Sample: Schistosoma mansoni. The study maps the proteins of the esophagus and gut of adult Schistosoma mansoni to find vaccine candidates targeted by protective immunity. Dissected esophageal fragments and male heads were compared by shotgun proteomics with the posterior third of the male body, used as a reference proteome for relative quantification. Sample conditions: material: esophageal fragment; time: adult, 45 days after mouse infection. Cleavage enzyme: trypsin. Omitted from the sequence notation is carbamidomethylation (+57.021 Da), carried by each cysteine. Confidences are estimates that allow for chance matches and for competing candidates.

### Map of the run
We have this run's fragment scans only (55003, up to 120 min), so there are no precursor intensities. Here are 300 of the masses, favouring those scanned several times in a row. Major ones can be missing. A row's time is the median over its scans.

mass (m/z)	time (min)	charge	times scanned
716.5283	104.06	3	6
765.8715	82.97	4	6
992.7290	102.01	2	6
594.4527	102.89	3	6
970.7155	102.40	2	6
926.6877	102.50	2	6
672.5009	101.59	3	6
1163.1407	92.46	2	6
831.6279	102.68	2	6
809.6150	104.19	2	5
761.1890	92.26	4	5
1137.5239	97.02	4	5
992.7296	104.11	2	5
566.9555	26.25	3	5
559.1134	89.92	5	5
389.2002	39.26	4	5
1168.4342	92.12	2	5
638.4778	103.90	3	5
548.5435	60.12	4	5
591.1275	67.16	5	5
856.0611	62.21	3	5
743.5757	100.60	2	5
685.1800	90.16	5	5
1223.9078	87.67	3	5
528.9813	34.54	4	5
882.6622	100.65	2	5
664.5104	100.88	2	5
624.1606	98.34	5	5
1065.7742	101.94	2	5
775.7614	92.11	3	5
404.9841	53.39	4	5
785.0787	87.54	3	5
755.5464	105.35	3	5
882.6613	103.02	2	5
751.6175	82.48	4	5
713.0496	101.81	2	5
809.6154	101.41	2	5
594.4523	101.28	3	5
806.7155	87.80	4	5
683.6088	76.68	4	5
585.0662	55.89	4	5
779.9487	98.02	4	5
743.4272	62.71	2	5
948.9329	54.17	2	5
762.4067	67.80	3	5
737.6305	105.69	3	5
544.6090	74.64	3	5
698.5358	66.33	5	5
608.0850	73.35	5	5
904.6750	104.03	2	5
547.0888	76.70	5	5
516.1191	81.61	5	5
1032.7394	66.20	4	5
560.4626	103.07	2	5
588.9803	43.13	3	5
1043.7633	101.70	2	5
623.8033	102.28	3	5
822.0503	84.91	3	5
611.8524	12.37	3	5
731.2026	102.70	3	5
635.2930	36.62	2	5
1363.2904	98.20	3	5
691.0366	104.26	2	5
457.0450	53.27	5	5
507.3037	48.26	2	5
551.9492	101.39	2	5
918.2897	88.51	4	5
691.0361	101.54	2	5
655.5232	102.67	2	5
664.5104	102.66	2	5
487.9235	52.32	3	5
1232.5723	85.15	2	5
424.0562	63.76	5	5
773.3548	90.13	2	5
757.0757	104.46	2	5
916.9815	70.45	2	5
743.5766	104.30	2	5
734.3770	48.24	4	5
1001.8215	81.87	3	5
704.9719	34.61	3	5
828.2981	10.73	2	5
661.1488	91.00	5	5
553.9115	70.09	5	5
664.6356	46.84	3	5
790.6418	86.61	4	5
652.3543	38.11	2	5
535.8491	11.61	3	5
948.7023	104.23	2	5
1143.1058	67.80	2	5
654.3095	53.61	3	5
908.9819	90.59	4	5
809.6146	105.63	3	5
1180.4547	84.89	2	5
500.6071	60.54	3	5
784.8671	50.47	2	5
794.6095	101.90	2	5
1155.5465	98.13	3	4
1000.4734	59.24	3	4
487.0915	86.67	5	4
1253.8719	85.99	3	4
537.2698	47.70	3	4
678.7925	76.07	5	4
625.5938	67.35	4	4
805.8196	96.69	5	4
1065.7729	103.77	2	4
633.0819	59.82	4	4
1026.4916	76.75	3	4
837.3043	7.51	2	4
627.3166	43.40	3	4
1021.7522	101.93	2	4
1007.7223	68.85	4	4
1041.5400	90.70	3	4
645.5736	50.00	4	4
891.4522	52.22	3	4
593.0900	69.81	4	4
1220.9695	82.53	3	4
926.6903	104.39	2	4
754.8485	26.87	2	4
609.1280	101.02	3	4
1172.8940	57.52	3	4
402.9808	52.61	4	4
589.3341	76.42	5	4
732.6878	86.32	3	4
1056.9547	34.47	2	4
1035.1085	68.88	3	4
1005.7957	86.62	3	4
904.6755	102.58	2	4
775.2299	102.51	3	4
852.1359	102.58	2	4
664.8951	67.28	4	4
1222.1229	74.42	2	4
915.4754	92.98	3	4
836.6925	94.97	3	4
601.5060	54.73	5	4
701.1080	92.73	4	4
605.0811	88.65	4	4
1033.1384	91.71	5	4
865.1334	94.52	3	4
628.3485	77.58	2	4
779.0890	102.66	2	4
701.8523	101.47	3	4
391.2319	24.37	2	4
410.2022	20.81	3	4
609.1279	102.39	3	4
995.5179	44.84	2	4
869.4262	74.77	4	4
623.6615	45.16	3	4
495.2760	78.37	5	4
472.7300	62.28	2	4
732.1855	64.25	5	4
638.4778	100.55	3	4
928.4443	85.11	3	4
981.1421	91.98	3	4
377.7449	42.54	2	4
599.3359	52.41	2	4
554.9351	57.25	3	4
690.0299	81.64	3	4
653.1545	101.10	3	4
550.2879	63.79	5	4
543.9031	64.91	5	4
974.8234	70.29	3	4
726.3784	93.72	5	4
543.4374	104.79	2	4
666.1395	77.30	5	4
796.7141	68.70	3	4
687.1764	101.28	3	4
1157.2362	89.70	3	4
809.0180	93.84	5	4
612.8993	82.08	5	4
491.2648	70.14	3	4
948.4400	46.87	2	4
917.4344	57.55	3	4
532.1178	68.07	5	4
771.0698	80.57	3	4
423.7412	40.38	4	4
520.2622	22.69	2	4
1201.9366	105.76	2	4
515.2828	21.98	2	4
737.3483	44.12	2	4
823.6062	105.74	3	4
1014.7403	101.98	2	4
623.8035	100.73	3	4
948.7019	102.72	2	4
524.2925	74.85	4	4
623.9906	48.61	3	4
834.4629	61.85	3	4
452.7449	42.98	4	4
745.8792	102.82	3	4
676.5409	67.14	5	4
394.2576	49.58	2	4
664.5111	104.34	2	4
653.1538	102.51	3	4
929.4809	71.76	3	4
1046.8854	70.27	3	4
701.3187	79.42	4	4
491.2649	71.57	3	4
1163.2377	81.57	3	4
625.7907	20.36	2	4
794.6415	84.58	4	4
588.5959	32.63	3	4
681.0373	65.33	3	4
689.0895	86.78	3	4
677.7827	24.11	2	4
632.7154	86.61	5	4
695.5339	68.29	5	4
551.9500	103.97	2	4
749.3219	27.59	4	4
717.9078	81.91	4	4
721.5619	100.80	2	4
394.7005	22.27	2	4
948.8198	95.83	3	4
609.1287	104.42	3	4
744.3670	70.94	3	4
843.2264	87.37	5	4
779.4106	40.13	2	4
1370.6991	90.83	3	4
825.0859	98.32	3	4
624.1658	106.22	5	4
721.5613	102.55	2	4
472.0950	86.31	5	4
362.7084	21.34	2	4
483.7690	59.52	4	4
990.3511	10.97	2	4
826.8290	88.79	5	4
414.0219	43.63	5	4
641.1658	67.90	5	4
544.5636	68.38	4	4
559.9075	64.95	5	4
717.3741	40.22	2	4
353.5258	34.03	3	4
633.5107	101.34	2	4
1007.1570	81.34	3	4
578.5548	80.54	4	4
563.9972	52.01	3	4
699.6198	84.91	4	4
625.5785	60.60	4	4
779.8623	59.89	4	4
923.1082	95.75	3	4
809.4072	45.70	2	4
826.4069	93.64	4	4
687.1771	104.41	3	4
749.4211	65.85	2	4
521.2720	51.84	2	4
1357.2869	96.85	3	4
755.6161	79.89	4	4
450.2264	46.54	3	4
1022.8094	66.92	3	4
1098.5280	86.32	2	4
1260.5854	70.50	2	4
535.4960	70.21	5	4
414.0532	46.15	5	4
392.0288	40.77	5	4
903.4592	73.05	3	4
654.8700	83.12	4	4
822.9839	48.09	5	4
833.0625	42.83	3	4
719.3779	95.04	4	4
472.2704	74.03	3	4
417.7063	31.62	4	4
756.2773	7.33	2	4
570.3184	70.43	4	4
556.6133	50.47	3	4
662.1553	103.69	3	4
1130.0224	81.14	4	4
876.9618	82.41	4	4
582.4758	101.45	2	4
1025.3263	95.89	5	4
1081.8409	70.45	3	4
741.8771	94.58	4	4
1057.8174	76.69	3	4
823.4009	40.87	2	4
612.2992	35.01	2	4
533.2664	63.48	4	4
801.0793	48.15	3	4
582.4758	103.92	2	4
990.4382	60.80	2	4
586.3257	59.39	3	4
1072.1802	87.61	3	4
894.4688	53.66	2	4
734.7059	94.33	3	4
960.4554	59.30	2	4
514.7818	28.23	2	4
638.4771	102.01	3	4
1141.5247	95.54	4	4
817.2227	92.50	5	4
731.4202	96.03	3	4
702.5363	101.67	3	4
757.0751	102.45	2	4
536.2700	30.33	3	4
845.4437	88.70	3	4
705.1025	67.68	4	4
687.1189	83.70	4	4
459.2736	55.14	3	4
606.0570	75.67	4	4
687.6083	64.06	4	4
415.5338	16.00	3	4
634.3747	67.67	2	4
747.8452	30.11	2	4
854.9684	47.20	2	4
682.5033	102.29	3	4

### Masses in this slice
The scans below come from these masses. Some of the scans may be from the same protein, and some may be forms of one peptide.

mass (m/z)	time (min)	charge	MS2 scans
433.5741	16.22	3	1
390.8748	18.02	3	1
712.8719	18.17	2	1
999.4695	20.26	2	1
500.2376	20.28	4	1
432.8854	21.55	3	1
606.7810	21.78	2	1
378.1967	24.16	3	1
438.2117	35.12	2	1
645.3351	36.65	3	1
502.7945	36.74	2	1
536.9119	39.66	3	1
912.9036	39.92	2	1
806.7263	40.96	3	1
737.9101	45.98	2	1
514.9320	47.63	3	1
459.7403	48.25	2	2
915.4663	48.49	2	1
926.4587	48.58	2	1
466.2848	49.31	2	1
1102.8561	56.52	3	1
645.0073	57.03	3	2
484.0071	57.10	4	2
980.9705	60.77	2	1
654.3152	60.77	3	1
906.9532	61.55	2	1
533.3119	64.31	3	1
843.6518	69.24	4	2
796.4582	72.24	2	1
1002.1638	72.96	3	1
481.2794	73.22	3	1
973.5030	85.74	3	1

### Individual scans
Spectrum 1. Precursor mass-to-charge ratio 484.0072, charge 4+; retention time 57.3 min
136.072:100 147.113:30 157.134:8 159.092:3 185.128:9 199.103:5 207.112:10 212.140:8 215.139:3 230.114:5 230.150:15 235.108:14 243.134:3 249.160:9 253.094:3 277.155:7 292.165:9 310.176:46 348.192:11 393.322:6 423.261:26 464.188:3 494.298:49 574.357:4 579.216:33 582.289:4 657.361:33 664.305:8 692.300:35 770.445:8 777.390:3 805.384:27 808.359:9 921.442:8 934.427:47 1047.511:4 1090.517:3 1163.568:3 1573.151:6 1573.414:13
Assignment: TKPNDHDLLELYALYK (prob. 99%)
Source protein: ACB domain-containing protein (A0A5K4F4D1)
Assignments: 147.113 is y1+; 310.176 is y2+; 423.261 is y3+; 494.298 is y4+; 657.361 is y5+; 770.445 is y6+; 230.150 is b2+; 808.359 is b7+; 921.442 is b8+; 1163.568 is b10+; 582.289 is b10++; 292.165 is y2-H2O+; 212.140 is b2-H2O+; 348.192 is internal LYA; 464.188 is internal PNDH; 579.216 is internal PNDHD; 692.300 is internal PNDHDL

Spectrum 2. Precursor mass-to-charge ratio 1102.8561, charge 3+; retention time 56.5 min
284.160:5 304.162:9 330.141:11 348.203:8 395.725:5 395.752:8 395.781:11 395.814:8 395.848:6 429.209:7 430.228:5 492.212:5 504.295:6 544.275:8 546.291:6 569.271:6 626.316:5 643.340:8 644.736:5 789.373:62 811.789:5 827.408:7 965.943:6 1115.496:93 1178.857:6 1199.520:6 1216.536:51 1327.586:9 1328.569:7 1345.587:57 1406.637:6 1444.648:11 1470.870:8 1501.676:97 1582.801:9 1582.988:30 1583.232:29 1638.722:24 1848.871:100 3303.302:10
Assignment: LTSQNVDDGNGPFLPIHGVETPNDNELEER (prob. 90%)
Source protein: Phosphodiesterase (PDE4A, A0A3Q0KMA3)
Assignments: 304.162 is y2+; 546.291 is y4+; 789.373 is y6+; 1115.496 is y9+; 1216.536 is y10+; 1444.648 is y12+; 1501.676 is y13+; 1638.722 is y14+; 1848.871 is y16+; 430.228 is b4+; 544.275 is b5+; 643.340 is b6+; 1345.587 is b13+; 1199.520 is y10-NH3+; 284.160 is b3-H2O+; 626.316 is b6-NH3+; 1327.586 is b13-H2O+; 1328.569 is b13-NH3+; 330.141 is internal SQN; 348.203 is internal PIH; 429.209 is internal SQNV; 504.295 is internal PIHGV

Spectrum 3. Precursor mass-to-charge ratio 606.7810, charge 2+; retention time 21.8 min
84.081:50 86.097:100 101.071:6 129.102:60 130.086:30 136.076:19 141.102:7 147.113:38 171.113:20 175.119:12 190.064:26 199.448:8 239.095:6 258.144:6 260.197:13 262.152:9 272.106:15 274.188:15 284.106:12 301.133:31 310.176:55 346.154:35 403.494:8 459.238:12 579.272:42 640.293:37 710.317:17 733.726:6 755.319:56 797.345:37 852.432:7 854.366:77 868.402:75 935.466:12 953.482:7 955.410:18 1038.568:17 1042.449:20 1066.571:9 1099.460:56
Assignment: IGSTGSMSTESR (prob. 50%) or LGSTGSMSTESR (prob. 50%)
Source protein: Phosphodiesterase (PDE4A, A0A3Q0KMA3)
Assignments for the leading candidate: 175.119 is y1+; 262.152 is y2+; 579.272 is y5+; 710.317 is y6+; 797.345 is y7+; 854.366 is y8+; 955.410 is y9+; 1042.449 is y10+; 1099.460 is y11+; 171.113 is b2+; 258.144 is b3+; 86.097 is imm L/I

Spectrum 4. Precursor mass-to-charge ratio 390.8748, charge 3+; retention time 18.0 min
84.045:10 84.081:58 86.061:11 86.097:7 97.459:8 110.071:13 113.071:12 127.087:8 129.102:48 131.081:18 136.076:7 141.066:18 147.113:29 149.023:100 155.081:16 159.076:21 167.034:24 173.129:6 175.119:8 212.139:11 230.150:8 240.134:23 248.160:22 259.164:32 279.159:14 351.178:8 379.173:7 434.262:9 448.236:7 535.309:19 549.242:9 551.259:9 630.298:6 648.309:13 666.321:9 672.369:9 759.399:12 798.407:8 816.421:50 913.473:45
Assignment: GTVPGSHTSVTK (prob. 99%)
Source protein: calcium/calmodulin-dependent protein kinase (A0A3Q0KCB8)
Assignments: 147.113 is y1+; 248.160 is y2+; 434.262 is y4+; 535.309 is y5+; 672.369 is y6+; 759.399 is y7+; 816.421 is y8+; 913.473 is y9+; 159.076 is b2+; 129.102 is y1-H2O+; 798.407 is y8-H2O+; 448.236 is y9-H2O++; 141.066 is b2-H2O+; 240.134 is b3-H2O+; 131.081 is a2+; 230.150 is a3+; 127.087 is internal PG-CO; 155.081 is internal PG; 379.173 is internal PGSH; 84.081 is imm K-NH3; 110.071 is imm H

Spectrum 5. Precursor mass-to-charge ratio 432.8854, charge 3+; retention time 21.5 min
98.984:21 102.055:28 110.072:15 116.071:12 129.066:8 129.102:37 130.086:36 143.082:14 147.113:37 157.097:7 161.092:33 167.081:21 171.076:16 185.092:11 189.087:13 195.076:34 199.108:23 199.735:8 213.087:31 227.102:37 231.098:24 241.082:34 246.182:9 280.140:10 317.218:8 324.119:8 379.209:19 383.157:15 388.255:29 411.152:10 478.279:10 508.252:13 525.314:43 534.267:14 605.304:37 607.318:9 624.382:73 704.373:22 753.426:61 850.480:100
Assignment: EETSPEVHAAVK (prob. 99%)
Source protein: Putative heterogeneous nuclear ribonucleoprotein (A0A3Q0KF16)
Assignments: 147.113 is y1+; 246.182 is y2+; 317.218 is y3+; 388.255 is y4+; 525.314 is y5+; 624.382 is y6+; 753.426 is y7+; 850.480 is y8+; 129.102 is y1-H2O+; 130.086 is y1-NH3+; 241.082 is b2-H2O+; 102.055 is a1+; 231.098 is a2+; 143.082 is internal AA; 157.097 is internal SP-CO; 161.092 is internal TS-CO; 167.081 is internal SP-H2O; 171.076 is internal TS-H2O; 185.092 is internal SP; 189.087 is internal TS; 199.108 is internal PE-CO; 227.102 is internal PE; 280.140 is internal HAA; 379.209 is internal VHAA; 534.267 is internal PEVHA; 605.304 is internal PEVHAA; 110.072 is imm H

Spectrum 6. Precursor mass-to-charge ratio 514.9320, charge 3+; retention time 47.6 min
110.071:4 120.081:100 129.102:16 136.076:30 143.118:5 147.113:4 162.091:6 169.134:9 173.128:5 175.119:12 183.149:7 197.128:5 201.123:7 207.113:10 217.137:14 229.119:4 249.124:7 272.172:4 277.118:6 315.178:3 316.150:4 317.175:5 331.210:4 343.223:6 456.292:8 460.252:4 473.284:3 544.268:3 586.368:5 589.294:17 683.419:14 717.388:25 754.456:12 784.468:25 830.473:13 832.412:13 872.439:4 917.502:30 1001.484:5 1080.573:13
Assignment: FSDLYSLKEEVGR (prob. 99%)
Source protein: calcium/calmodulin-dependent protein kinase (A0A3Q0KCB8)
Assignments: 175.119 is y1+; 331.210 is y3+; 460.252 is y4+; 589.294 is y5+; 717.388 is y6+; 830.473 is y7+; 917.502 is y8+; 1080.573 is y9+; 207.113 is a2+; 173.128 is internal SL-CO; 201.123 is internal SL; 229.119 is internal DL; 316.150 is internal SDL; 120.081 is imm F; 136.076 is imm Y
Looks chimeric with: FEAPLLNAR (2+, m/z 515.79): 277.118 is b2+; 473.284 is y4+; 586.368 is y5+; 683.419 is y6+; 754.456 is y7+

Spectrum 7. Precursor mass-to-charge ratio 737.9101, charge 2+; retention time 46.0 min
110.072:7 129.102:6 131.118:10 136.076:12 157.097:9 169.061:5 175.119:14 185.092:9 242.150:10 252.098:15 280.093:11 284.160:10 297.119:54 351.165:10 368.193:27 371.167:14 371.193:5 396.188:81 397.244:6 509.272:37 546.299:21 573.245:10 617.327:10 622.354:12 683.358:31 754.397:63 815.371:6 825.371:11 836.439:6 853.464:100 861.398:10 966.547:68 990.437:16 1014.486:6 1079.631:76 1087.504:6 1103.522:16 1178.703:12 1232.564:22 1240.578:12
Assignment: TIFFLSFPFLSR (prob. 90%)
Source protein: MFS domain-containing protein (A0A5K4F3M1)
Assignments: 175.119 is y1+; 853.464 is y7+; 966.547 is y8+; 509.272 is b4+; 622.354 is b5+; 836.439 is y7-NH3+
Looks chimeric with: IQELEEDLEAER (2+, m/z 737.35): 242.150 is b2+; 371.193 is b3+; 617.327 is y5+; 861.398 is y7+; 990.437 is y8+; 1103.522 is y9+; 1232.564 is y10+

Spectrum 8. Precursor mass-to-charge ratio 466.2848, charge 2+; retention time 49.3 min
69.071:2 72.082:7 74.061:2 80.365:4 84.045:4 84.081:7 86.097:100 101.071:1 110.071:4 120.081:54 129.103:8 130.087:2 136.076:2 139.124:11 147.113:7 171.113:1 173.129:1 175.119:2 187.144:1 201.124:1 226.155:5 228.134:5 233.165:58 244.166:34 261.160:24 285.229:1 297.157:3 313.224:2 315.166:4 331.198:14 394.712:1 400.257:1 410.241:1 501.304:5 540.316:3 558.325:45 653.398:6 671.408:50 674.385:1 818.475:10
Assignment: LFIGGLSPK (prob. 99%)
Source protein: Putative heterogeneous nuclear ribonucleoprotein (A0A3Q0KF16)
Assignments: 147.113 is y1+; 244.166 is y2+; 331.198 is y3+; 501.304 is y5+; 558.325 is y6+; 671.408 is y7+; 818.475 is y8+; 261.160 is b2+; 129.103 is y1-H2O+; 130.087 is y1-NH3+; 226.155 is y2-H2O+; 540.316 is y6-H2O+; 653.398 is y7-H2O+; 233.165 is a2+; 171.113 is internal IG; 173.129 is internal LS-CO; 201.124 is internal LS; 228.134 is internal IGG; 315.166 is internal GGLS; 84.081 is imm K-NH3; 86.097 is imm L/I; 120.081 is imm F

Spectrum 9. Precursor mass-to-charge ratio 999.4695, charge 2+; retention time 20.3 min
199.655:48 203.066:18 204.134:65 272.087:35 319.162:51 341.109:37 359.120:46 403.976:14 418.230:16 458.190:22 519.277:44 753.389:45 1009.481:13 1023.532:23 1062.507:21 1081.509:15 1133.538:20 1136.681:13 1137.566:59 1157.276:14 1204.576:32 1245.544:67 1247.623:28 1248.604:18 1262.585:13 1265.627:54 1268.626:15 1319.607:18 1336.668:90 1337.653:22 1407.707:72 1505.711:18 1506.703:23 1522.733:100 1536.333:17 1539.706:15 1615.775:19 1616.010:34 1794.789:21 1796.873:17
Assignment: DSSSVDAAQNNRPHTVDGK (prob. 99%)
Source protein: Putative heterogeneous nuclear ribonucleoprotein (A0A3Q0KF16)
Assignments: 204.134 is y2+; 319.162 is y3+; 418.230 is y4+; 519.277 is y5+; 753.389 is y7+; 1023.532 is y9+; 1137.566 is y10+; 1265.627 is y11+; 1336.668 is y12+; 1407.707 is y13+; 1522.733 is y14+; 203.066 is b2+; 1245.544 is b12+; 1794.789 is b17+; 1247.623 is y11-H2O+; 1248.604 is y11-NH3+; 1505.711 is y14-NH3+; 272.087 is b3-H2O+; 359.120 is b4-H2O+; 458.190 is b5-H2O+; 1506.703 is y14-NH3+ 13C

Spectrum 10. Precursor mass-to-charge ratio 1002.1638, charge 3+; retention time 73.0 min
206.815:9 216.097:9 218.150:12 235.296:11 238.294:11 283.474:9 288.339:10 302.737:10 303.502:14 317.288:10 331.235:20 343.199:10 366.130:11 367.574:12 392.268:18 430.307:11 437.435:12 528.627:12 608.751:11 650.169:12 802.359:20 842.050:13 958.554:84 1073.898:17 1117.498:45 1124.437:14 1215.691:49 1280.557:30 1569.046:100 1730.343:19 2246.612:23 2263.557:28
Assignment: KDVTNEDLSDYFSQFGTVTDAQIVIAK (prob. 90%)
Source protein: Putative heterogeneous nuclear ribonucleoprotein (A0A3Q0KF16)
Assignments: 218.150 is y2+; 331.235 is y3+; 430.307 is y4+; 958.554 is y9+; 1215.691 is y12+; 343.199 is b3+; 802.359 is b7+; 1117.498 is b10+; 1280.557 is b11+; 216.097 is internal TN; 366.130 is internal SDY

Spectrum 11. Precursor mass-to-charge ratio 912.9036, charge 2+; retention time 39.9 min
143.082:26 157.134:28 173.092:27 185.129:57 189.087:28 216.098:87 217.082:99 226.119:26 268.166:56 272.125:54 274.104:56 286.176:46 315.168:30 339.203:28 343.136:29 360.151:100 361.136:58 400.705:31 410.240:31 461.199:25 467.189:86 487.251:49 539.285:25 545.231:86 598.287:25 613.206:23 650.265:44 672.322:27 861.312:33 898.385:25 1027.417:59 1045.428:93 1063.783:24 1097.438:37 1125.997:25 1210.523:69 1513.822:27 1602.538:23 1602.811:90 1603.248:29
Assignment: LATAAEDDEEISTTSGNT (prob. 60%)
Source protein: Phosphodiesterase (PDE4A, A0A3Q0KMA3), if the peptide is right
Assignments: 185.129 is b2+; 286.176 is b3+; 672.322 is b7+; 1045.428 is b10+; 216.098 is y2-H2O+; 217.082 is y2-NH3+; 274.104 is y3-NH3+; 360.151 is y4-H2O+; 361.136 is y4-NH3+; 461.199 is y5-H2O+; 650.265 is y7-NH3+; 268.166 is b3-H2O+; 339.203 is b4-H2O+; 410.240 is b5-H2O+; 539.285 is b6-H2O+; 898.385 is b9-H2O+; 1027.417 is b10-H2O+; 157.134 is a2+; 143.082 is internal AA; 173.092 is internal AT; 189.087 is internal ST; 272.125 is internal AAE; 315.168 is internal ATAA

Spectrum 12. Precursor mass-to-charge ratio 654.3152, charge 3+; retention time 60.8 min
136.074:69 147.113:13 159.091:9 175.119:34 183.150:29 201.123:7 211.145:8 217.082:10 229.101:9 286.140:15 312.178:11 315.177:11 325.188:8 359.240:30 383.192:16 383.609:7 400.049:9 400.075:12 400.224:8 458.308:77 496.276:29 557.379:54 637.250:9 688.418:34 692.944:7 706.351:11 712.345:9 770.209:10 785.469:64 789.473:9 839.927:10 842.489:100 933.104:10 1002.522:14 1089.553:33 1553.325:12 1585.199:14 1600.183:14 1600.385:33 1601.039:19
Assignment: LGDPITDCSCGPMVVALR (prob. 99%)
Source protein: Sugar phosphate phosphatase (G4VC14)
Assignments: 175.119 is y1+; 359.240 is y3+; 458.308 is y4+; 557.379 is y5+; 688.418 is y6+; 785.469 is y7+; 842.489 is y8+; 1002.522 is y9+; 1089.553 is y10+; 286.140 is b3+; 383.192 is b4+; 496.276 is b5+; 712.345 is b7+; 183.150 is internal PI-CO; 211.145 is internal PI; 217.082 is internal TD; 229.101 is internal PM

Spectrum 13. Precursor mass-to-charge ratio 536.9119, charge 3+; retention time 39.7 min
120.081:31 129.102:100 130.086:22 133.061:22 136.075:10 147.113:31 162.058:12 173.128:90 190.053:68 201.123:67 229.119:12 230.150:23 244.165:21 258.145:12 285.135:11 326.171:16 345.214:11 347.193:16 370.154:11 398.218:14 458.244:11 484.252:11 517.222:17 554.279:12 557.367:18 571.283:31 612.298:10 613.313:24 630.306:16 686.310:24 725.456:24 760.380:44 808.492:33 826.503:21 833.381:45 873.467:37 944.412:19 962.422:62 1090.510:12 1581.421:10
Assignment: [Acetyl]-M[Oxidation]DITKEFDSHAEK (prob. 99%)
Source protein: ACB domain-containing protein (A0A5K4F4D1)
Assignments: 147.113 is y1+; 347.193 is y3+; 484.252 is y4+; 571.283 is y5+; 686.310 is y6+; 833.381 is y7+; 962.422 is y8+; 1090.510 is y9+; 190.053 is b1+; 129.102 is y1-H2O+; 130.086 is y1-NH3+; 258.145 is y2-H2O+; 944.412 is y8-H2O+; 162.058 is a1+; 120.081 is imm F
Looks chimeric with: SIIFHMTPK (2+, m/z 537.29): 201.123 is b2+; 244.165 is y2+; 345.214 is y3+; 613.313 is y5+; 760.380 is y6+; 873.467 is y7+

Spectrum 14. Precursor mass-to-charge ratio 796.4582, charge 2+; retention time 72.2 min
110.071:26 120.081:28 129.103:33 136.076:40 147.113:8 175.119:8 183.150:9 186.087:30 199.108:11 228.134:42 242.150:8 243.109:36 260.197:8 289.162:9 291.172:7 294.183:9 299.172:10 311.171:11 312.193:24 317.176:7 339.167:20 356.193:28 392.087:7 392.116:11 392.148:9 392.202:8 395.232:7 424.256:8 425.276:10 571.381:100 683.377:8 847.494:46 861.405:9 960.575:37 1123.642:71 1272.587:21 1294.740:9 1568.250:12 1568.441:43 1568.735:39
Assignment: INAGLYIFEPTILK (prob. 99%)
Source protein: mannose-1-phosphate guanylyltransferase (A0A3Q0KBC3)
Assignments: 147.113 is y1+; 260.197 is y2+; 571.381 is y5+; 847.494 is y7+; 960.575 is y8+; 1123.642 is y9+; 228.134 is b2+; 299.172 is b3+; 356.193 is b4+; 129.103 is y1-H2O+; 339.167 is b4-NH3+; 186.087 is internal NA; 199.108 is internal PT; 242.150 is internal AGL; 243.109 is internal NAG; 294.183 is internal PTI-H2O; 312.193 is internal PTI; 425.276 is internal PTIL; 120.081 is imm F; 136.076 is imm Y

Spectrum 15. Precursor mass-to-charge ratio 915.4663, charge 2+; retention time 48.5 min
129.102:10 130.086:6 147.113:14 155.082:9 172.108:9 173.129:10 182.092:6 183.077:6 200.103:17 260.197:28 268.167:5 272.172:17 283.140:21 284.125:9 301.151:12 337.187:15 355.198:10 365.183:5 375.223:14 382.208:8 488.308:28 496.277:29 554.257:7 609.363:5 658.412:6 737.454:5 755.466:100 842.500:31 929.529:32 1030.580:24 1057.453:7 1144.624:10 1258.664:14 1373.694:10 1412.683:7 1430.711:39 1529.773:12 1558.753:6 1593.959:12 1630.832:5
Assignment: QATVGDNNTSSPGILDLK (prob. 99%)
Source protein: ACB domain-containing protein (A0A5K4F4D1)
Assignments: 147.113 is y1+; 260.197 is y2+; 375.223 is y3+; 488.308 is y4+; 658.412 is y6+; 755.466 is y7+; 842.500 is y8+; 929.529 is y9+; 1030.580 is y10+; 1144.624 is y11+; 1258.664 is y12+; 1373.694 is y13+; 1430.711 is y14+; 1529.773 is y15+; 1630.832 is y16+; 200.103 is b2+; 301.151 is b3+; 129.102 is y1-H2O+; 130.086 is y1-NH3+; 737.454 is y7-H2O+; 182.092 is b2-H2O+; 183.077 is b2-NH3+; 283.140 is b3-H2O+; 284.125 is b3-NH3+; 382.208 is b4-H2O+; 554.257 is b6-H2O+; 1057.453 is b11-H2O+; 172.108 is a2+; 155.082 is internal PG; 268.167 is internal PGI; 355.198 is internal SPGI; 496.277 is internal PGILD; 609.363 is internal PGILDL

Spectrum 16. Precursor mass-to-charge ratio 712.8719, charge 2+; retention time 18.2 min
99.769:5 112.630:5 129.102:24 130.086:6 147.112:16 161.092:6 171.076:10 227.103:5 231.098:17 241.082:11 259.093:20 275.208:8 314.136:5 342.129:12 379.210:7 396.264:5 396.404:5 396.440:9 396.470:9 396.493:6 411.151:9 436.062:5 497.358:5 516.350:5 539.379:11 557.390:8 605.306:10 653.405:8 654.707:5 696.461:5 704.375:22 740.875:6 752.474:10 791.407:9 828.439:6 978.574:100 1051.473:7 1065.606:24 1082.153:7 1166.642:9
Compared with scan 5, this peptide measures about 128.09 Da heavier. Shared peaks include scan 5's y1+. Moved by the same mass: that scan's y4+ to 516.350 (y5+ here), y5+ to 653.405 (y6+ here), y6+ to 752.474 (y7+ here), y8+ to 978.574 (y9+ here).
Assignment: EETSPEVHAAVKK (prob. 99%)
Source protein: Putative heterogeneous nuclear ribonucleoprotein (A0A3Q0KF16)
Assignments: 147.112 is y1+; 275.208 is y2+; 516.350 is y5+; 653.405 is y6+; 752.474 is y7+; 978.574 is y9+; 1065.606 is y10+; 1166.642 is y11+; 259.093 is b2+; 1051.473 is b10+; 129.102 is y1-H2O+; 130.086 is y1-NH3+; 241.082 is b2-H2O+; 342.129 is b3-H2O+; 231.098 is a2+; 227.103 is internal PE; 314.136 is internal SPE; 379.210 is internal VHAA; 605.306 is internal PEVHAA

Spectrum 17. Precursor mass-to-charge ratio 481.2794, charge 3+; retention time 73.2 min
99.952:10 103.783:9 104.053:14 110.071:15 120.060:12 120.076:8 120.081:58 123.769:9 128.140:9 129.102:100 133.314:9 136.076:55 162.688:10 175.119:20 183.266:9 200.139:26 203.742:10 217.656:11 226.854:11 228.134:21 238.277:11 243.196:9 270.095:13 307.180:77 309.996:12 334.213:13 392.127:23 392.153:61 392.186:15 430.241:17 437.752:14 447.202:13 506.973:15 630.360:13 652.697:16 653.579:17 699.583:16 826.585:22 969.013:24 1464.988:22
Assignment: NLINLMLTVSPAR (prob. 90%)
Source protein: calcium/calmodulin-dependent protein kinase (A0A3Q0KCB8)
Assignments: 175.119 is y1+; 430.241 is y4+; 630.360 is y6+; 437.752 is y8++; 228.134 is b2+; 200.139 is a2+; 104.053 is imm M

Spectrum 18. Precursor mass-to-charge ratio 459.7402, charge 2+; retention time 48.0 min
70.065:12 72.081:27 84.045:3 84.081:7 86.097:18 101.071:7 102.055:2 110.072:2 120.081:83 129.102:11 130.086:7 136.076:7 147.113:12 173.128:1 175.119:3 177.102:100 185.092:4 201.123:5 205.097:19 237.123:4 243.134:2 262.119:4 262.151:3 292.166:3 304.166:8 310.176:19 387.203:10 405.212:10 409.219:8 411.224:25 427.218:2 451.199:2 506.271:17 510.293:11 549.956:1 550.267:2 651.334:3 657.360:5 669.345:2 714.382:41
Assignment: GFGFVTYK (prob. 99%)
Source protein: Putative heterogeneous nuclear ribonucleoprotein (A0A3Q0KF16)
Assignments: 147.113 is y1+; 310.176 is y2+; 411.224 is y3+; 510.293 is y4+; 657.360 is y5+; 714.382 is y6+; 205.097 is b2+; 262.119 is b3+; 129.102 is y1-H2O+; 130.086 is y1-NH3+; 292.166 is y2-H2O+; 177.102 is a2+; 173.128 is internal VT-CO; 201.123 is internal VT; 304.166 is internal GFV; 405.212 is internal GFVT; 72.081 is imm V; 84.081 is imm K-NH3; 120.081 is imm F; 136.076 is imm Y

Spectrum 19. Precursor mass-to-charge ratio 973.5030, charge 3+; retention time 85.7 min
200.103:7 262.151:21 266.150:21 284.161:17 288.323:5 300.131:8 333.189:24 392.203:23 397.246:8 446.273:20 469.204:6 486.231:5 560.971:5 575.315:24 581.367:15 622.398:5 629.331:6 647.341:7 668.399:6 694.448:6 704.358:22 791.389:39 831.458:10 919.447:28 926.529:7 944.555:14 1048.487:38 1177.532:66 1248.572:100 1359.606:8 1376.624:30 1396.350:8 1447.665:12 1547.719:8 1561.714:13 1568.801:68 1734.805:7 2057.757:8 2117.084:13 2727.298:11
Assignment: YSPSVILALLQTANAQAEEQSEELASR (prob. 90%)
Source protein: Williams-beuren syndrome critical region protein-related (G4VBZ8)
Assignments: 262.151 is y2+; 333.189 is y3+; 446.273 is y4+; 575.315 is y5+; 704.358 is y6+; 791.389 is y7+; 919.447 is y8+; 1048.487 is y9+; 1177.532 is y10+; 1248.572 is y11+; 1376.624 is y12+; 1447.665 is y13+; 1561.714 is y14+; 647.341 is b6+; 831.458 is b8+; 1359.606 is y12-NH3+; 629.331 is b6-H2O+; 926.529 is b9-H2O+; 200.103 is internal AQ; 266.150 is internal PSV-H2O; 284.161 is internal PSV; 397.246 is internal PSVI; 581.367 is internal PSVILA

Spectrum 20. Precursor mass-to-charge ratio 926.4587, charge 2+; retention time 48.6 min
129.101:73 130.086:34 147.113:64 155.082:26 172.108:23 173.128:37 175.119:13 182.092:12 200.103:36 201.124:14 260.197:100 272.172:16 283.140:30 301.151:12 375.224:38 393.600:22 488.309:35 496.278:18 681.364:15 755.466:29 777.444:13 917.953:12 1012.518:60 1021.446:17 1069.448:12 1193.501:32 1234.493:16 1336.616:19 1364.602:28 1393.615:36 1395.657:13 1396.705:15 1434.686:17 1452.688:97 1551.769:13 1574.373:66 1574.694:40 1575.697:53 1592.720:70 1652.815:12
Compared with scan 15, this peptide measures about 21.98 Da heavier. Shared peaks include scan 15's b2+, b3+, y1+, y2+, y3+, y4+ and y7+. Shifted by that mass: that scan's y14+ to 1452.688, y15+ to 1551.769, y16+ to 1652.815.
Assignment: QATVGDNNTSSPGILDLK with a sodium ion in place of a proton (+21.982 Da); the site is not settled (prob. 90%)
Source protein: ACB domain-containing protein (A0A5K4F4D1)
Assignments: 147.113 is y1+; 260.197 is y2+; 375.224 is y3+; 488.309 is y4+; 755.466 is y7+; 1452.688 is y14+; 1551.769 is y15+; 1652.815 is y16+; 200.103 is b2+; 301.151 is b3+; 1364.602 is b14+; 1592.720 is b16+; 129.101 is y1-H2O+; 130.086 is y1-NH3+; 1434.686 is y14-H2O+; 182.092 is b2-H2O+; 283.140 is b3-H2O+; 1234.493 is b13-NH3+; 1574.694 is b16-H2O+; 1575.697 is b16-NH3+; 172.108 is a2+; 1336.616 is a14+; 917.953 is precursor-NH3++; 155.082 is internal PG; 173.128 is internal TV-CO; 201.124 is internal TV; 496.278 is internal PGILD

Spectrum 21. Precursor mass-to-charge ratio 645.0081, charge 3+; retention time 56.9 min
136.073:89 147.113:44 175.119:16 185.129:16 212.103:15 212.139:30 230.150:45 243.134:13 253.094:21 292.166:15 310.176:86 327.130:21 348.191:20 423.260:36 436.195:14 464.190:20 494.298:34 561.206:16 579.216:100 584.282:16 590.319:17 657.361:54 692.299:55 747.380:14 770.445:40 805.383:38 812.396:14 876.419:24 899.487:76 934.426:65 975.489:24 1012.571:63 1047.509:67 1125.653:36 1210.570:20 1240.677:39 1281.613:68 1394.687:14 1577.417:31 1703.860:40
Same neutral mass as scan 1, at another charge and at about the same time. Recurring here: that scan's b2+, y1+, y2+, y3+, y4+, y5+ and y6+.
Assignment: TKPNDHDLLELYALYK (prob. 99%)
Source protein: ACB domain-containing protein (A0A5K4F4D1)
Assignments: 147.113 is y1+; 310.176 is y2+; 423.260 is y3+; 494.298 is y4+; 657.361 is y5+; 770.445 is y6+; 899.487 is y7+; 1012.571 is y8+; 1125.653 is y9+; 1240.677 is y10+; 1703.860 is y14+; 230.150 is b2+; 292.166 is y2-H2O+; 212.139 is b2-H2O+; 185.129 is internal AL; 212.103 is internal PN; 243.134 is internal LE; 253.094 is internal DH; 327.130 is internal PND; 348.191 is internal LYA; 464.190 is internal PNDH; 579.216 is internal PNDHD; 692.299 is internal PNDHDL

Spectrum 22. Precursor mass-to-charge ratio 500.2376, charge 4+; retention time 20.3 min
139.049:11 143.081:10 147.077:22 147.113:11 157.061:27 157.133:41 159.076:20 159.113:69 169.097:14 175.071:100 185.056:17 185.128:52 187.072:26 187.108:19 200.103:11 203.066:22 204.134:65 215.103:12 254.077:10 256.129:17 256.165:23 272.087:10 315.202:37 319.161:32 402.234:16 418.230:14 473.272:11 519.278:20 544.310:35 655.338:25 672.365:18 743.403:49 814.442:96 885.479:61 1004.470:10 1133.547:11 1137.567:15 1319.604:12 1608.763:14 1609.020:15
The same neutral mass as scan 9, at another charge and at about the same time. The peaks in common include scan 9's b2+, y2+, y3+, y4+, y5+ and y10+.
Assignment: DSSSVDAAQNNRPHTVDGK (prob. 90%)
Source protein: Putative heterogeneous nuclear ribonucleoprotein (A0A3Q0KF16)
Assignments: 147.113 is y1+; 204.134 is y2+; 319.161 is y3+; 418.230 is y4+; 519.278 is y5+; 1137.567 is y10+; 203.066 is b2+; 187.108 is y2-NH3+; 185.056 is b2-H2O+; 272.087 is b3-H2O+; 175.071 is a2+
Looks chimeric with: IAAAQAASPAK (2+, m/z 499.78): 185.128 is b2+; 256.165 is b3+; 315.202 is y3+; 402.234 is y4+; 473.272 is y5+; 544.310 is y6+; 672.365 is y7+; 743.403 is y8+; 814.442 is y9+; 885.479 is y10+

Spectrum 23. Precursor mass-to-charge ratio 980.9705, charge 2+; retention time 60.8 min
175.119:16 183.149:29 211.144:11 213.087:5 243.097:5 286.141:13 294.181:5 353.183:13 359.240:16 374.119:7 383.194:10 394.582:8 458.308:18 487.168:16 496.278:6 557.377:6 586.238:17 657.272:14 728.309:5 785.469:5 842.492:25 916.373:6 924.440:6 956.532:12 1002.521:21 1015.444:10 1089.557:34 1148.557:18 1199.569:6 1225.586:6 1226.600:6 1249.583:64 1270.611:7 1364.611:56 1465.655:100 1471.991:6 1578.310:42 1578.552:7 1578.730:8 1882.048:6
The same neutral mass as scan 12, in a different charge state and at about the same time. The peaks in common include scan 12's y1+, y3+, y4+, y5+, y7+, y8+, y9+ and y10+.
Assignment: LGDPITDCSCGPMVVALR (prob. 99%)
Source protein: Sugar phosphate phosphatase (G4VC14)
Assignments: 175.119 is y1+; 359.240 is y3+; 458.308 is y4+; 557.377 is y5+; 785.469 is y7+; 842.492 is y8+; 1002.521 is y9+; 1089.557 is y10+; 1249.583 is y11+; 1364.611 is y12+; 1465.655 is y13+; 1578.730 is y14+; 286.141 is b3+; 383.194 is b4+; 496.278 is b5+; 183.149 is internal PI-CO; 211.144 is internal PI; 213.087 is internal DP

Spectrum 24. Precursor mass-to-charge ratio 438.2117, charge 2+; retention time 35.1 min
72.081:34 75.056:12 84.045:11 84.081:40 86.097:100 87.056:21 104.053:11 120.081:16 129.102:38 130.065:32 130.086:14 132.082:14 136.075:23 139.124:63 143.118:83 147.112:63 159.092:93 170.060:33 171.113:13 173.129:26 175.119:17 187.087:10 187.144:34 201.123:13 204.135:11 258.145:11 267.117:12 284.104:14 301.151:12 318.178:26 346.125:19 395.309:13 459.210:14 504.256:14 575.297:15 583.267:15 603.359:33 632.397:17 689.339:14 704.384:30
Assignment: WNAWNGK (prob. 99%)
Source protein: ACB domain-containing protein (A0A5K4F4D1)
Assignments: 147.112 is y1+; 204.135 is y2+; 318.178 is y3+; 504.256 is y4+; 575.297 is y5+; 689.339 is y6+; 129.102 is y1-H2O+; 130.086 is y1-NH3+; 301.151 is y3-NH3+; 284.104 is b2-NH3+; 84.081 is imm K-NH3; 87.056 is imm N; 159.092 is imm W

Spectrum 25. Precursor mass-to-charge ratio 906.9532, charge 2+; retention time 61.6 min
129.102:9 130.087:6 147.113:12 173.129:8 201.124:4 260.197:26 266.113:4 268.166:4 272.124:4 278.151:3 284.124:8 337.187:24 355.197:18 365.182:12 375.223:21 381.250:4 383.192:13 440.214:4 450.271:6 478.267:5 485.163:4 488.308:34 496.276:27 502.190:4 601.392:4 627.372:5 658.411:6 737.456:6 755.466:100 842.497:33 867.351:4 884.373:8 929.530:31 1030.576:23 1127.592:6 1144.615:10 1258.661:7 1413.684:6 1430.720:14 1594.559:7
Against scan 15, this peptide measures about 17.03 Da lighter. Recurring here: that scan's y6+, y7+, y8+, y9+, y10+, y11+, y12+ and y14+. Moved by the same mass: scan 15's b3+ to 284.124.
Assignment: [Gln->pyro-Glu]-QATVGDNNTSSPGILDLK (prob. 99%)
Source protein: ACB domain-containing protein (A0A5K4F4D1)
Assignments: 147.113 is y1+; 260.197 is y2+; 375.223 is y3+; 488.308 is y4+; 601.392 is y5+; 658.411 is y6+; 755.466 is y7+; 842.497 is y8+; 929.530 is y9+; 1030.576 is y10+; 1144.615 is y11+; 1258.661 is y12+; 1430.720 is y14+; 284.124 is b3+; 383.192 is b4+; 440.214 is b5+; 884.373 is b9+; 129.102 is y1-H2O+; 130.087 is y1-NH3+; 737.456 is y7-H2O+; 1127.592 is y11-NH3+; 1413.684 is y14-NH3+; 266.113 is b3-H2O+; 365.182 is b4-H2O+; 867.351 is b9-NH3+; 355.197 is a4+; 173.129 is internal TV-CO; 201.124 is internal TV; 268.166 is internal PGI; 272.124 is internal VGD; 381.250 is internal PGIL; 496.276 is internal PGILD

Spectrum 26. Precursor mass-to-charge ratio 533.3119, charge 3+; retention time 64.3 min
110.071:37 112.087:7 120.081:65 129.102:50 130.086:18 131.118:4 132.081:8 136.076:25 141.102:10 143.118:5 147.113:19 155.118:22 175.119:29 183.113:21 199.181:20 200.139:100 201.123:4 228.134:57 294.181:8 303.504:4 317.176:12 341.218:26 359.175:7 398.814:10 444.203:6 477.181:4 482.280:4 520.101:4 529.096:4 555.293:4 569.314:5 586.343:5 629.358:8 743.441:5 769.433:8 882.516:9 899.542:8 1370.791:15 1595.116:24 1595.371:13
Relative to scan 17, the neutral mass is about 156.10 Da heavier. Recurring here: scan 17's b2+ and y1+. Shifted by that mass: scan 17's y4+ to 586.343 (y5+ here).
Assignment: NLINLMLTVSPARR (prob. 90%)
Source protein: calcium/calmodulin-dependent protein kinase (A0A3Q0KCB8)
Assignments: 175.119 is y1+; 586.343 is y5+; 899.542 is y8+; 629.358 is y11++; 1370.791 is y12+; 228.134 is b2+; 341.218 is b3+; 482.280 is y4-NH3+; 569.314 is y5-NH3+; 769.433 is y7-NH3+; 882.516 is y8-NH3+; 200.139 is a2+; 359.175 is internal NLM; 112.087 is imm R-NH3

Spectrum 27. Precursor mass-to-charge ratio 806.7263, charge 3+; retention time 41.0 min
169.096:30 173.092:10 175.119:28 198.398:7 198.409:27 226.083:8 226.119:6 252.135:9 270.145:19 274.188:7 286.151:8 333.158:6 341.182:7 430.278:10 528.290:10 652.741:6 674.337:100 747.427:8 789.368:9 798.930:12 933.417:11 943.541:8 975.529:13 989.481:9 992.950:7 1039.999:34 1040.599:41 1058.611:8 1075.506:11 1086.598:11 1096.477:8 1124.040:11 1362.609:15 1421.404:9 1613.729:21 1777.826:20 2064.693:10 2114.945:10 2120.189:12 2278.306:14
Assignment: ATPATAQYPRPAPYSGN[Deamidated]GWQQR (prob. 90%)
Source protein: Putative heterogeneous nuclear ribonucleoprotein (A0A3Q0KF16)
Assignments: 175.119 is y1+; 674.337 is y5+; 789.368 is y6+; 933.417 is y8+; 1096.477 is y9+; 1777.826 is y15+; 173.092 is b2+; 270.145 is b3+; 341.182 is b4+; 286.151 is y2-NH3+; 252.135 is b3-H2O+

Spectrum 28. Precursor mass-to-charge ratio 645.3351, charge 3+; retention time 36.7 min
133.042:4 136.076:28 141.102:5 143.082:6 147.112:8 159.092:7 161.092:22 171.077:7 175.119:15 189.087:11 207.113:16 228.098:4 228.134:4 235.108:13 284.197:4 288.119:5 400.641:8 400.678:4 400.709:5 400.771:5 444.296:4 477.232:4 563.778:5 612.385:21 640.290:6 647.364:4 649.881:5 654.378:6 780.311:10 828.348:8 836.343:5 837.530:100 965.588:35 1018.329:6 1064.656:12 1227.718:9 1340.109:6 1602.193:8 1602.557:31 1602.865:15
Assignment: TSGSSSEAYVQPKPLNIR (prob. 90%)
Source protein: Large ribosomal subunit protein mL51 (A0A5K4F283)
Assignments: 175.119 is y1+; 612.385 is y5+; 837.530 is y7+; 965.588 is y8+; 1064.656 is y9+; 1227.718 is y10+; 649.881 is y11++; 189.087 is b2+; 171.077 is b2-H2O+; 228.098 is b3-H2O+; 161.092 is a2+; 207.113 is internal AY-CO; 228.134 is internal VQ; 235.108 is internal AY; 288.119 is internal SEA; 136.076 is imm Y

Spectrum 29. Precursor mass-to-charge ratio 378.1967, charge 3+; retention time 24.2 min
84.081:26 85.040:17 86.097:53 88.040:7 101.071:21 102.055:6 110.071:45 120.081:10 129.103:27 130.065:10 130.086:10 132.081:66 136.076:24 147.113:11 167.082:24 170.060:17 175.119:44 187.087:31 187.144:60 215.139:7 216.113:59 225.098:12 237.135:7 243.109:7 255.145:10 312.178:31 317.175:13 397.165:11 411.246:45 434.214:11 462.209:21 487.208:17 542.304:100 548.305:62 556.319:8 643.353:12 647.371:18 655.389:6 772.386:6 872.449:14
Assignment: GWQNVHVHR (prob. 98%)
Source protein: calcium/calmodulin-dependent protein kinase (A0A3Q0KCB8)
Assignments: 175.119 is y1+; 312.178 is y2+; 411.246 is y3+; 548.305 is y4+; 647.371 is y5+; 872.449 is y7-NH3+; 216.113 is a2+; 101.071 is imm Q; 110.071 is imm H

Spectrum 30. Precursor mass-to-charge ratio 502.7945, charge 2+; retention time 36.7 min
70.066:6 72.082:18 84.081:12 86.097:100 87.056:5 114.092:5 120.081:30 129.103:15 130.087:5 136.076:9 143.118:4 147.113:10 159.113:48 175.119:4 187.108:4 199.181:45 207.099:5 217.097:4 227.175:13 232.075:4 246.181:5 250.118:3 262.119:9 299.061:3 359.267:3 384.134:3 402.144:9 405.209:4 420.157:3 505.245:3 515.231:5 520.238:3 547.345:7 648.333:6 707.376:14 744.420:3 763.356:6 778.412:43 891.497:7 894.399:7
Assignment: LLACSTIVK (prob. 99%)
Source protein: calcium/calmodulin-dependent protein kinase (A0A3Q0KCB8)
Assignments: 147.113 is y1+; 246.181 is y2+; 359.267 is y3+; 547.345 is y5+; 707.376 is y6+; 778.412 is y7+; 891.497 is y8+; 227.175 is b2+; 129.103 is y1-H2O+; 130.087 is y1-NH3+; 199.181 is a2+; 232.075 is internal AC; 420.157 is internal ACST; 72.082 is imm V; 84.081 is imm K-NH3; 86.097 is imm L/I
Looks chimeric with: SVFNYMDKDNSGK (3+, m/z 502.23): 187.108 is b2+; 405.209 is y4+; 520.238 is y5+; 648.333 is y6+; 763.356 is y7+; 894.399 is y8+

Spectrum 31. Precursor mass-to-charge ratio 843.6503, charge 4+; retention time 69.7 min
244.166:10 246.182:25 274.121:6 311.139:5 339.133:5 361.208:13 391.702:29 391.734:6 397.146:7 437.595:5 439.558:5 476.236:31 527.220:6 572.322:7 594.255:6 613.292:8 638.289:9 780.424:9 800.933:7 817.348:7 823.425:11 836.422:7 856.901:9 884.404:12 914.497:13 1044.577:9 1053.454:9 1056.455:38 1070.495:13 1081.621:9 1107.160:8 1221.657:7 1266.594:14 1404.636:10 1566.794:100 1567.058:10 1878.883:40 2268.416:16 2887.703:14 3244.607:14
Assignment: no confident match

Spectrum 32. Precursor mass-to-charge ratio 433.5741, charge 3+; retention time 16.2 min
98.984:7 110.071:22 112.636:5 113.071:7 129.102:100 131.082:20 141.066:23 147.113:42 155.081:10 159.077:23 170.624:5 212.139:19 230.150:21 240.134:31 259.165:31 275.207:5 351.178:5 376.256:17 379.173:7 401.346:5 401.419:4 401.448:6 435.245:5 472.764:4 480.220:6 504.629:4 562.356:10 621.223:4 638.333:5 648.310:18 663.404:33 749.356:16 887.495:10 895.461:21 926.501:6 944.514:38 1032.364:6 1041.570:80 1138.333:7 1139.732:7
Relative to scan 4, this peptide measures about 128.10 Da heavier. The peaks in common include scan 4's b2+ and y1+. Moved by the same mass: scan 4's y2+ to 376.256 (y3+ here), y4+ to 562.356 (y5+ here), y5+ to 663.404 (y6+ here), y7+ to 887.495 (y8+ here), y8+ to 944.514 (y9+ here).
Assignment: GTVPGSHTSVTKK (prob. 99%)
Source protein: calcium/calmodulin-dependent protein kinase (A0A3Q0KCB8)
Assignments: 147.113 is y1+; 275.207 is y2+; 376.256 is y3+; 562.356 is y5+; 663.404 is y6+; 887.495 is y8+; 944.514 is y9+; 472.764 is y9++; 1041.570 is y10+; 159.077 is b2+; 129.102 is y1-H2O+; 435.245 is y8-H2O++; 926.501 is y9-H2O+; 141.066 is b2-H2O+; 240.134 is b3-H2O+; 131.082 is a2+; 230.150 is a3+; 155.081 is internal PG; 379.173 is internal PGSH; 480.220 is internal PGSHT; 110.071 is imm H

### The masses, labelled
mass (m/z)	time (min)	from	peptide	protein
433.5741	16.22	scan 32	GTVPGSHTSVTKK	calcium/calmodulin-dependent protein kinase (A0A3Q0KCB8)
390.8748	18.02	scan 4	GTVPGSHTSVTK	calcium/calmodulin-dependent protein kinase (A0A3Q0KCB8)
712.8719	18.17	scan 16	EETSPEVHAAVKK	Putative heterogeneous nuclear ribonucleoprotein (A0A3Q0KF16)
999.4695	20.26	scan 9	DSSSVDAAQNNRPHTVDGK	Putative heterogeneous nuclear ribonucleoprotein (A0A3Q0KF16)
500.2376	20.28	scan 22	DSSSVDAAQNNRPHTVDGK	Putative heterogeneous nuclear ribonucleoprotein (A0A3Q0KF16)
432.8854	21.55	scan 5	EETSPEVHAAVK	Putative heterogeneous nuclear ribonucleoprotein (A0A3Q0KF16)
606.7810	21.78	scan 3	IGSTGSMSTESR (I or L uncertain)	PDE4A
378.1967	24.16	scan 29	GWQNVHVHR	calcium/calmodulin-dependent protein kinase (A0A3Q0KCB8)
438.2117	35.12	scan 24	WNAWNGK	ACB domain-containing protein (A0A5K4F4D1)
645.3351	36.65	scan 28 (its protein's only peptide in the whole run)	TSGSSSEAYVQPKPLNIR	Large ribosomal subunit protein mL51 (A0A5K4F283) (rests on one peptide)
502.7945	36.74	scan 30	LLACSTIVK	calcium/calmodulin-dependent protein kinase (A0A3Q0KCB8)
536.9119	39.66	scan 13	[Acetyl]-M[Oxidation]DITKEFDSHAEK	ACB domain-containing protein (A0A5K4F4D1)
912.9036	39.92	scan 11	LATAAEDDEEISTTSGNT (uncertain)	PDE4A, if the peptide is right
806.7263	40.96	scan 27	ATPATAQYPRPAPYSGN[Deamidated]GWQQR	Putative heterogeneous nuclear ribonucleoprotein (A0A3Q0KF16)
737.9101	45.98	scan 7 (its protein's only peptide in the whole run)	TIFFLSFPFLSR	MFS domain-containing protein (A0A5K4F3M1) (rests on one peptide)
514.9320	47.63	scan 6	FSDLYSLKEEVGR	calcium/calmodulin-dependent protein kinase (A0A3Q0KCB8)
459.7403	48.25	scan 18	GFGFVTYK	Putative heterogeneous nuclear ribonucleoprotein (A0A3Q0KF16)
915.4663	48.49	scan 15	QATVGDNNTSSPGILDLK	ACB domain-containing protein (A0A5K4F4D1)
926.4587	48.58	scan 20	QATVGDNNTSSPGILDLK, carrying a sodium ion in place of a proton (+21.982 Da) at an undetermined site	ACB domain-containing protein (A0A5K4F4D1)
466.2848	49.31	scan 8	LFIGGLSPK	Putative heterogeneous nuclear ribonucleoprotein (A0A3Q0KF16)
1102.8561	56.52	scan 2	LTSQNVDDGNGPFLPIHGVETPNDNELEER	PDE4A
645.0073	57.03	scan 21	TKPNDHDLLELYALYK	ACB domain-containing protein (A0A5K4F4D1)
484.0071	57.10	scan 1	TKPNDHDLLELYALYK	ACB domain-containing protein (A0A5K4F4D1)
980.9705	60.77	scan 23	LGDPITDCSCGPMVVALR	Sugar phosphate phosphatase (G4VC14)
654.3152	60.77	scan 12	LGDPITDCSCGPMVVALR	Sugar phosphate phosphatase (G4VC14)
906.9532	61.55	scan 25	[Gln->pyro-Glu]-QATVGDNNTSSPGILDLK	ACB domain-containing protein (A0A5K4F4D1)
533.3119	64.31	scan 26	NLINLMLTVSPARR	calcium/calmodulin-dependent protein kinase (A0A3Q0KCB8)
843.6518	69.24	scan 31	unlabelled	-
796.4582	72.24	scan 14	INAGLYIFEPTILK	mannose-1-phosphate guanylyltransferase (A0A3Q0KBC3)
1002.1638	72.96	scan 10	KDVTNEDLSDYFSQFGTVTDAQIVIAK	Putative heterogeneous nuclear ribonucleoprotein (A0A3Q0KF16)
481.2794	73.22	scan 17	NLINLMLTVSPAR	calcium/calmodulin-dependent protein kinase (A0A3Q0KCB8)
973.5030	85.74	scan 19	YSPSVILALLQTANAQAEEQSEELASR	Williams-beuren syndrome critical region protein-related (G4VBZ8)

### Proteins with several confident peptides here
- Scans 1, 13, 15, 20, 21, 24 and 25: 4 peptides of ACB domain-containing protein (A0A5K4F4D1). These scans cover residues 1-13, 19-52 and 57-63 of its 90 residues.
- Scans 2 and 3: 2 peptides of Phosphodiesterase (PDE4A, A0A3Q0KMA3). These scans cover residues 289-300 and 322-351 of its 699 residues. Scan 11 may belong here too.
- Scans 4, 6, 17, 26, 29, 30 and 32: 7 peptides of calcium/calmodulin-dependent protein kinase (A0A3Q0KCB8). These scans cover residues 8-20, 245-258, 317-329, 354-362 and 487-495 of its 522 residues.
- Scans 5, 8, 9, 10, 16, 18, 22 and 27: 7 peptides of Putative heterogeneous nuclear ribonucleoprotein (A0A3Q0KF16). These scans cover residues 16-24, 56-82, 93-105, 113-139 and 274-295 of its 295 residues.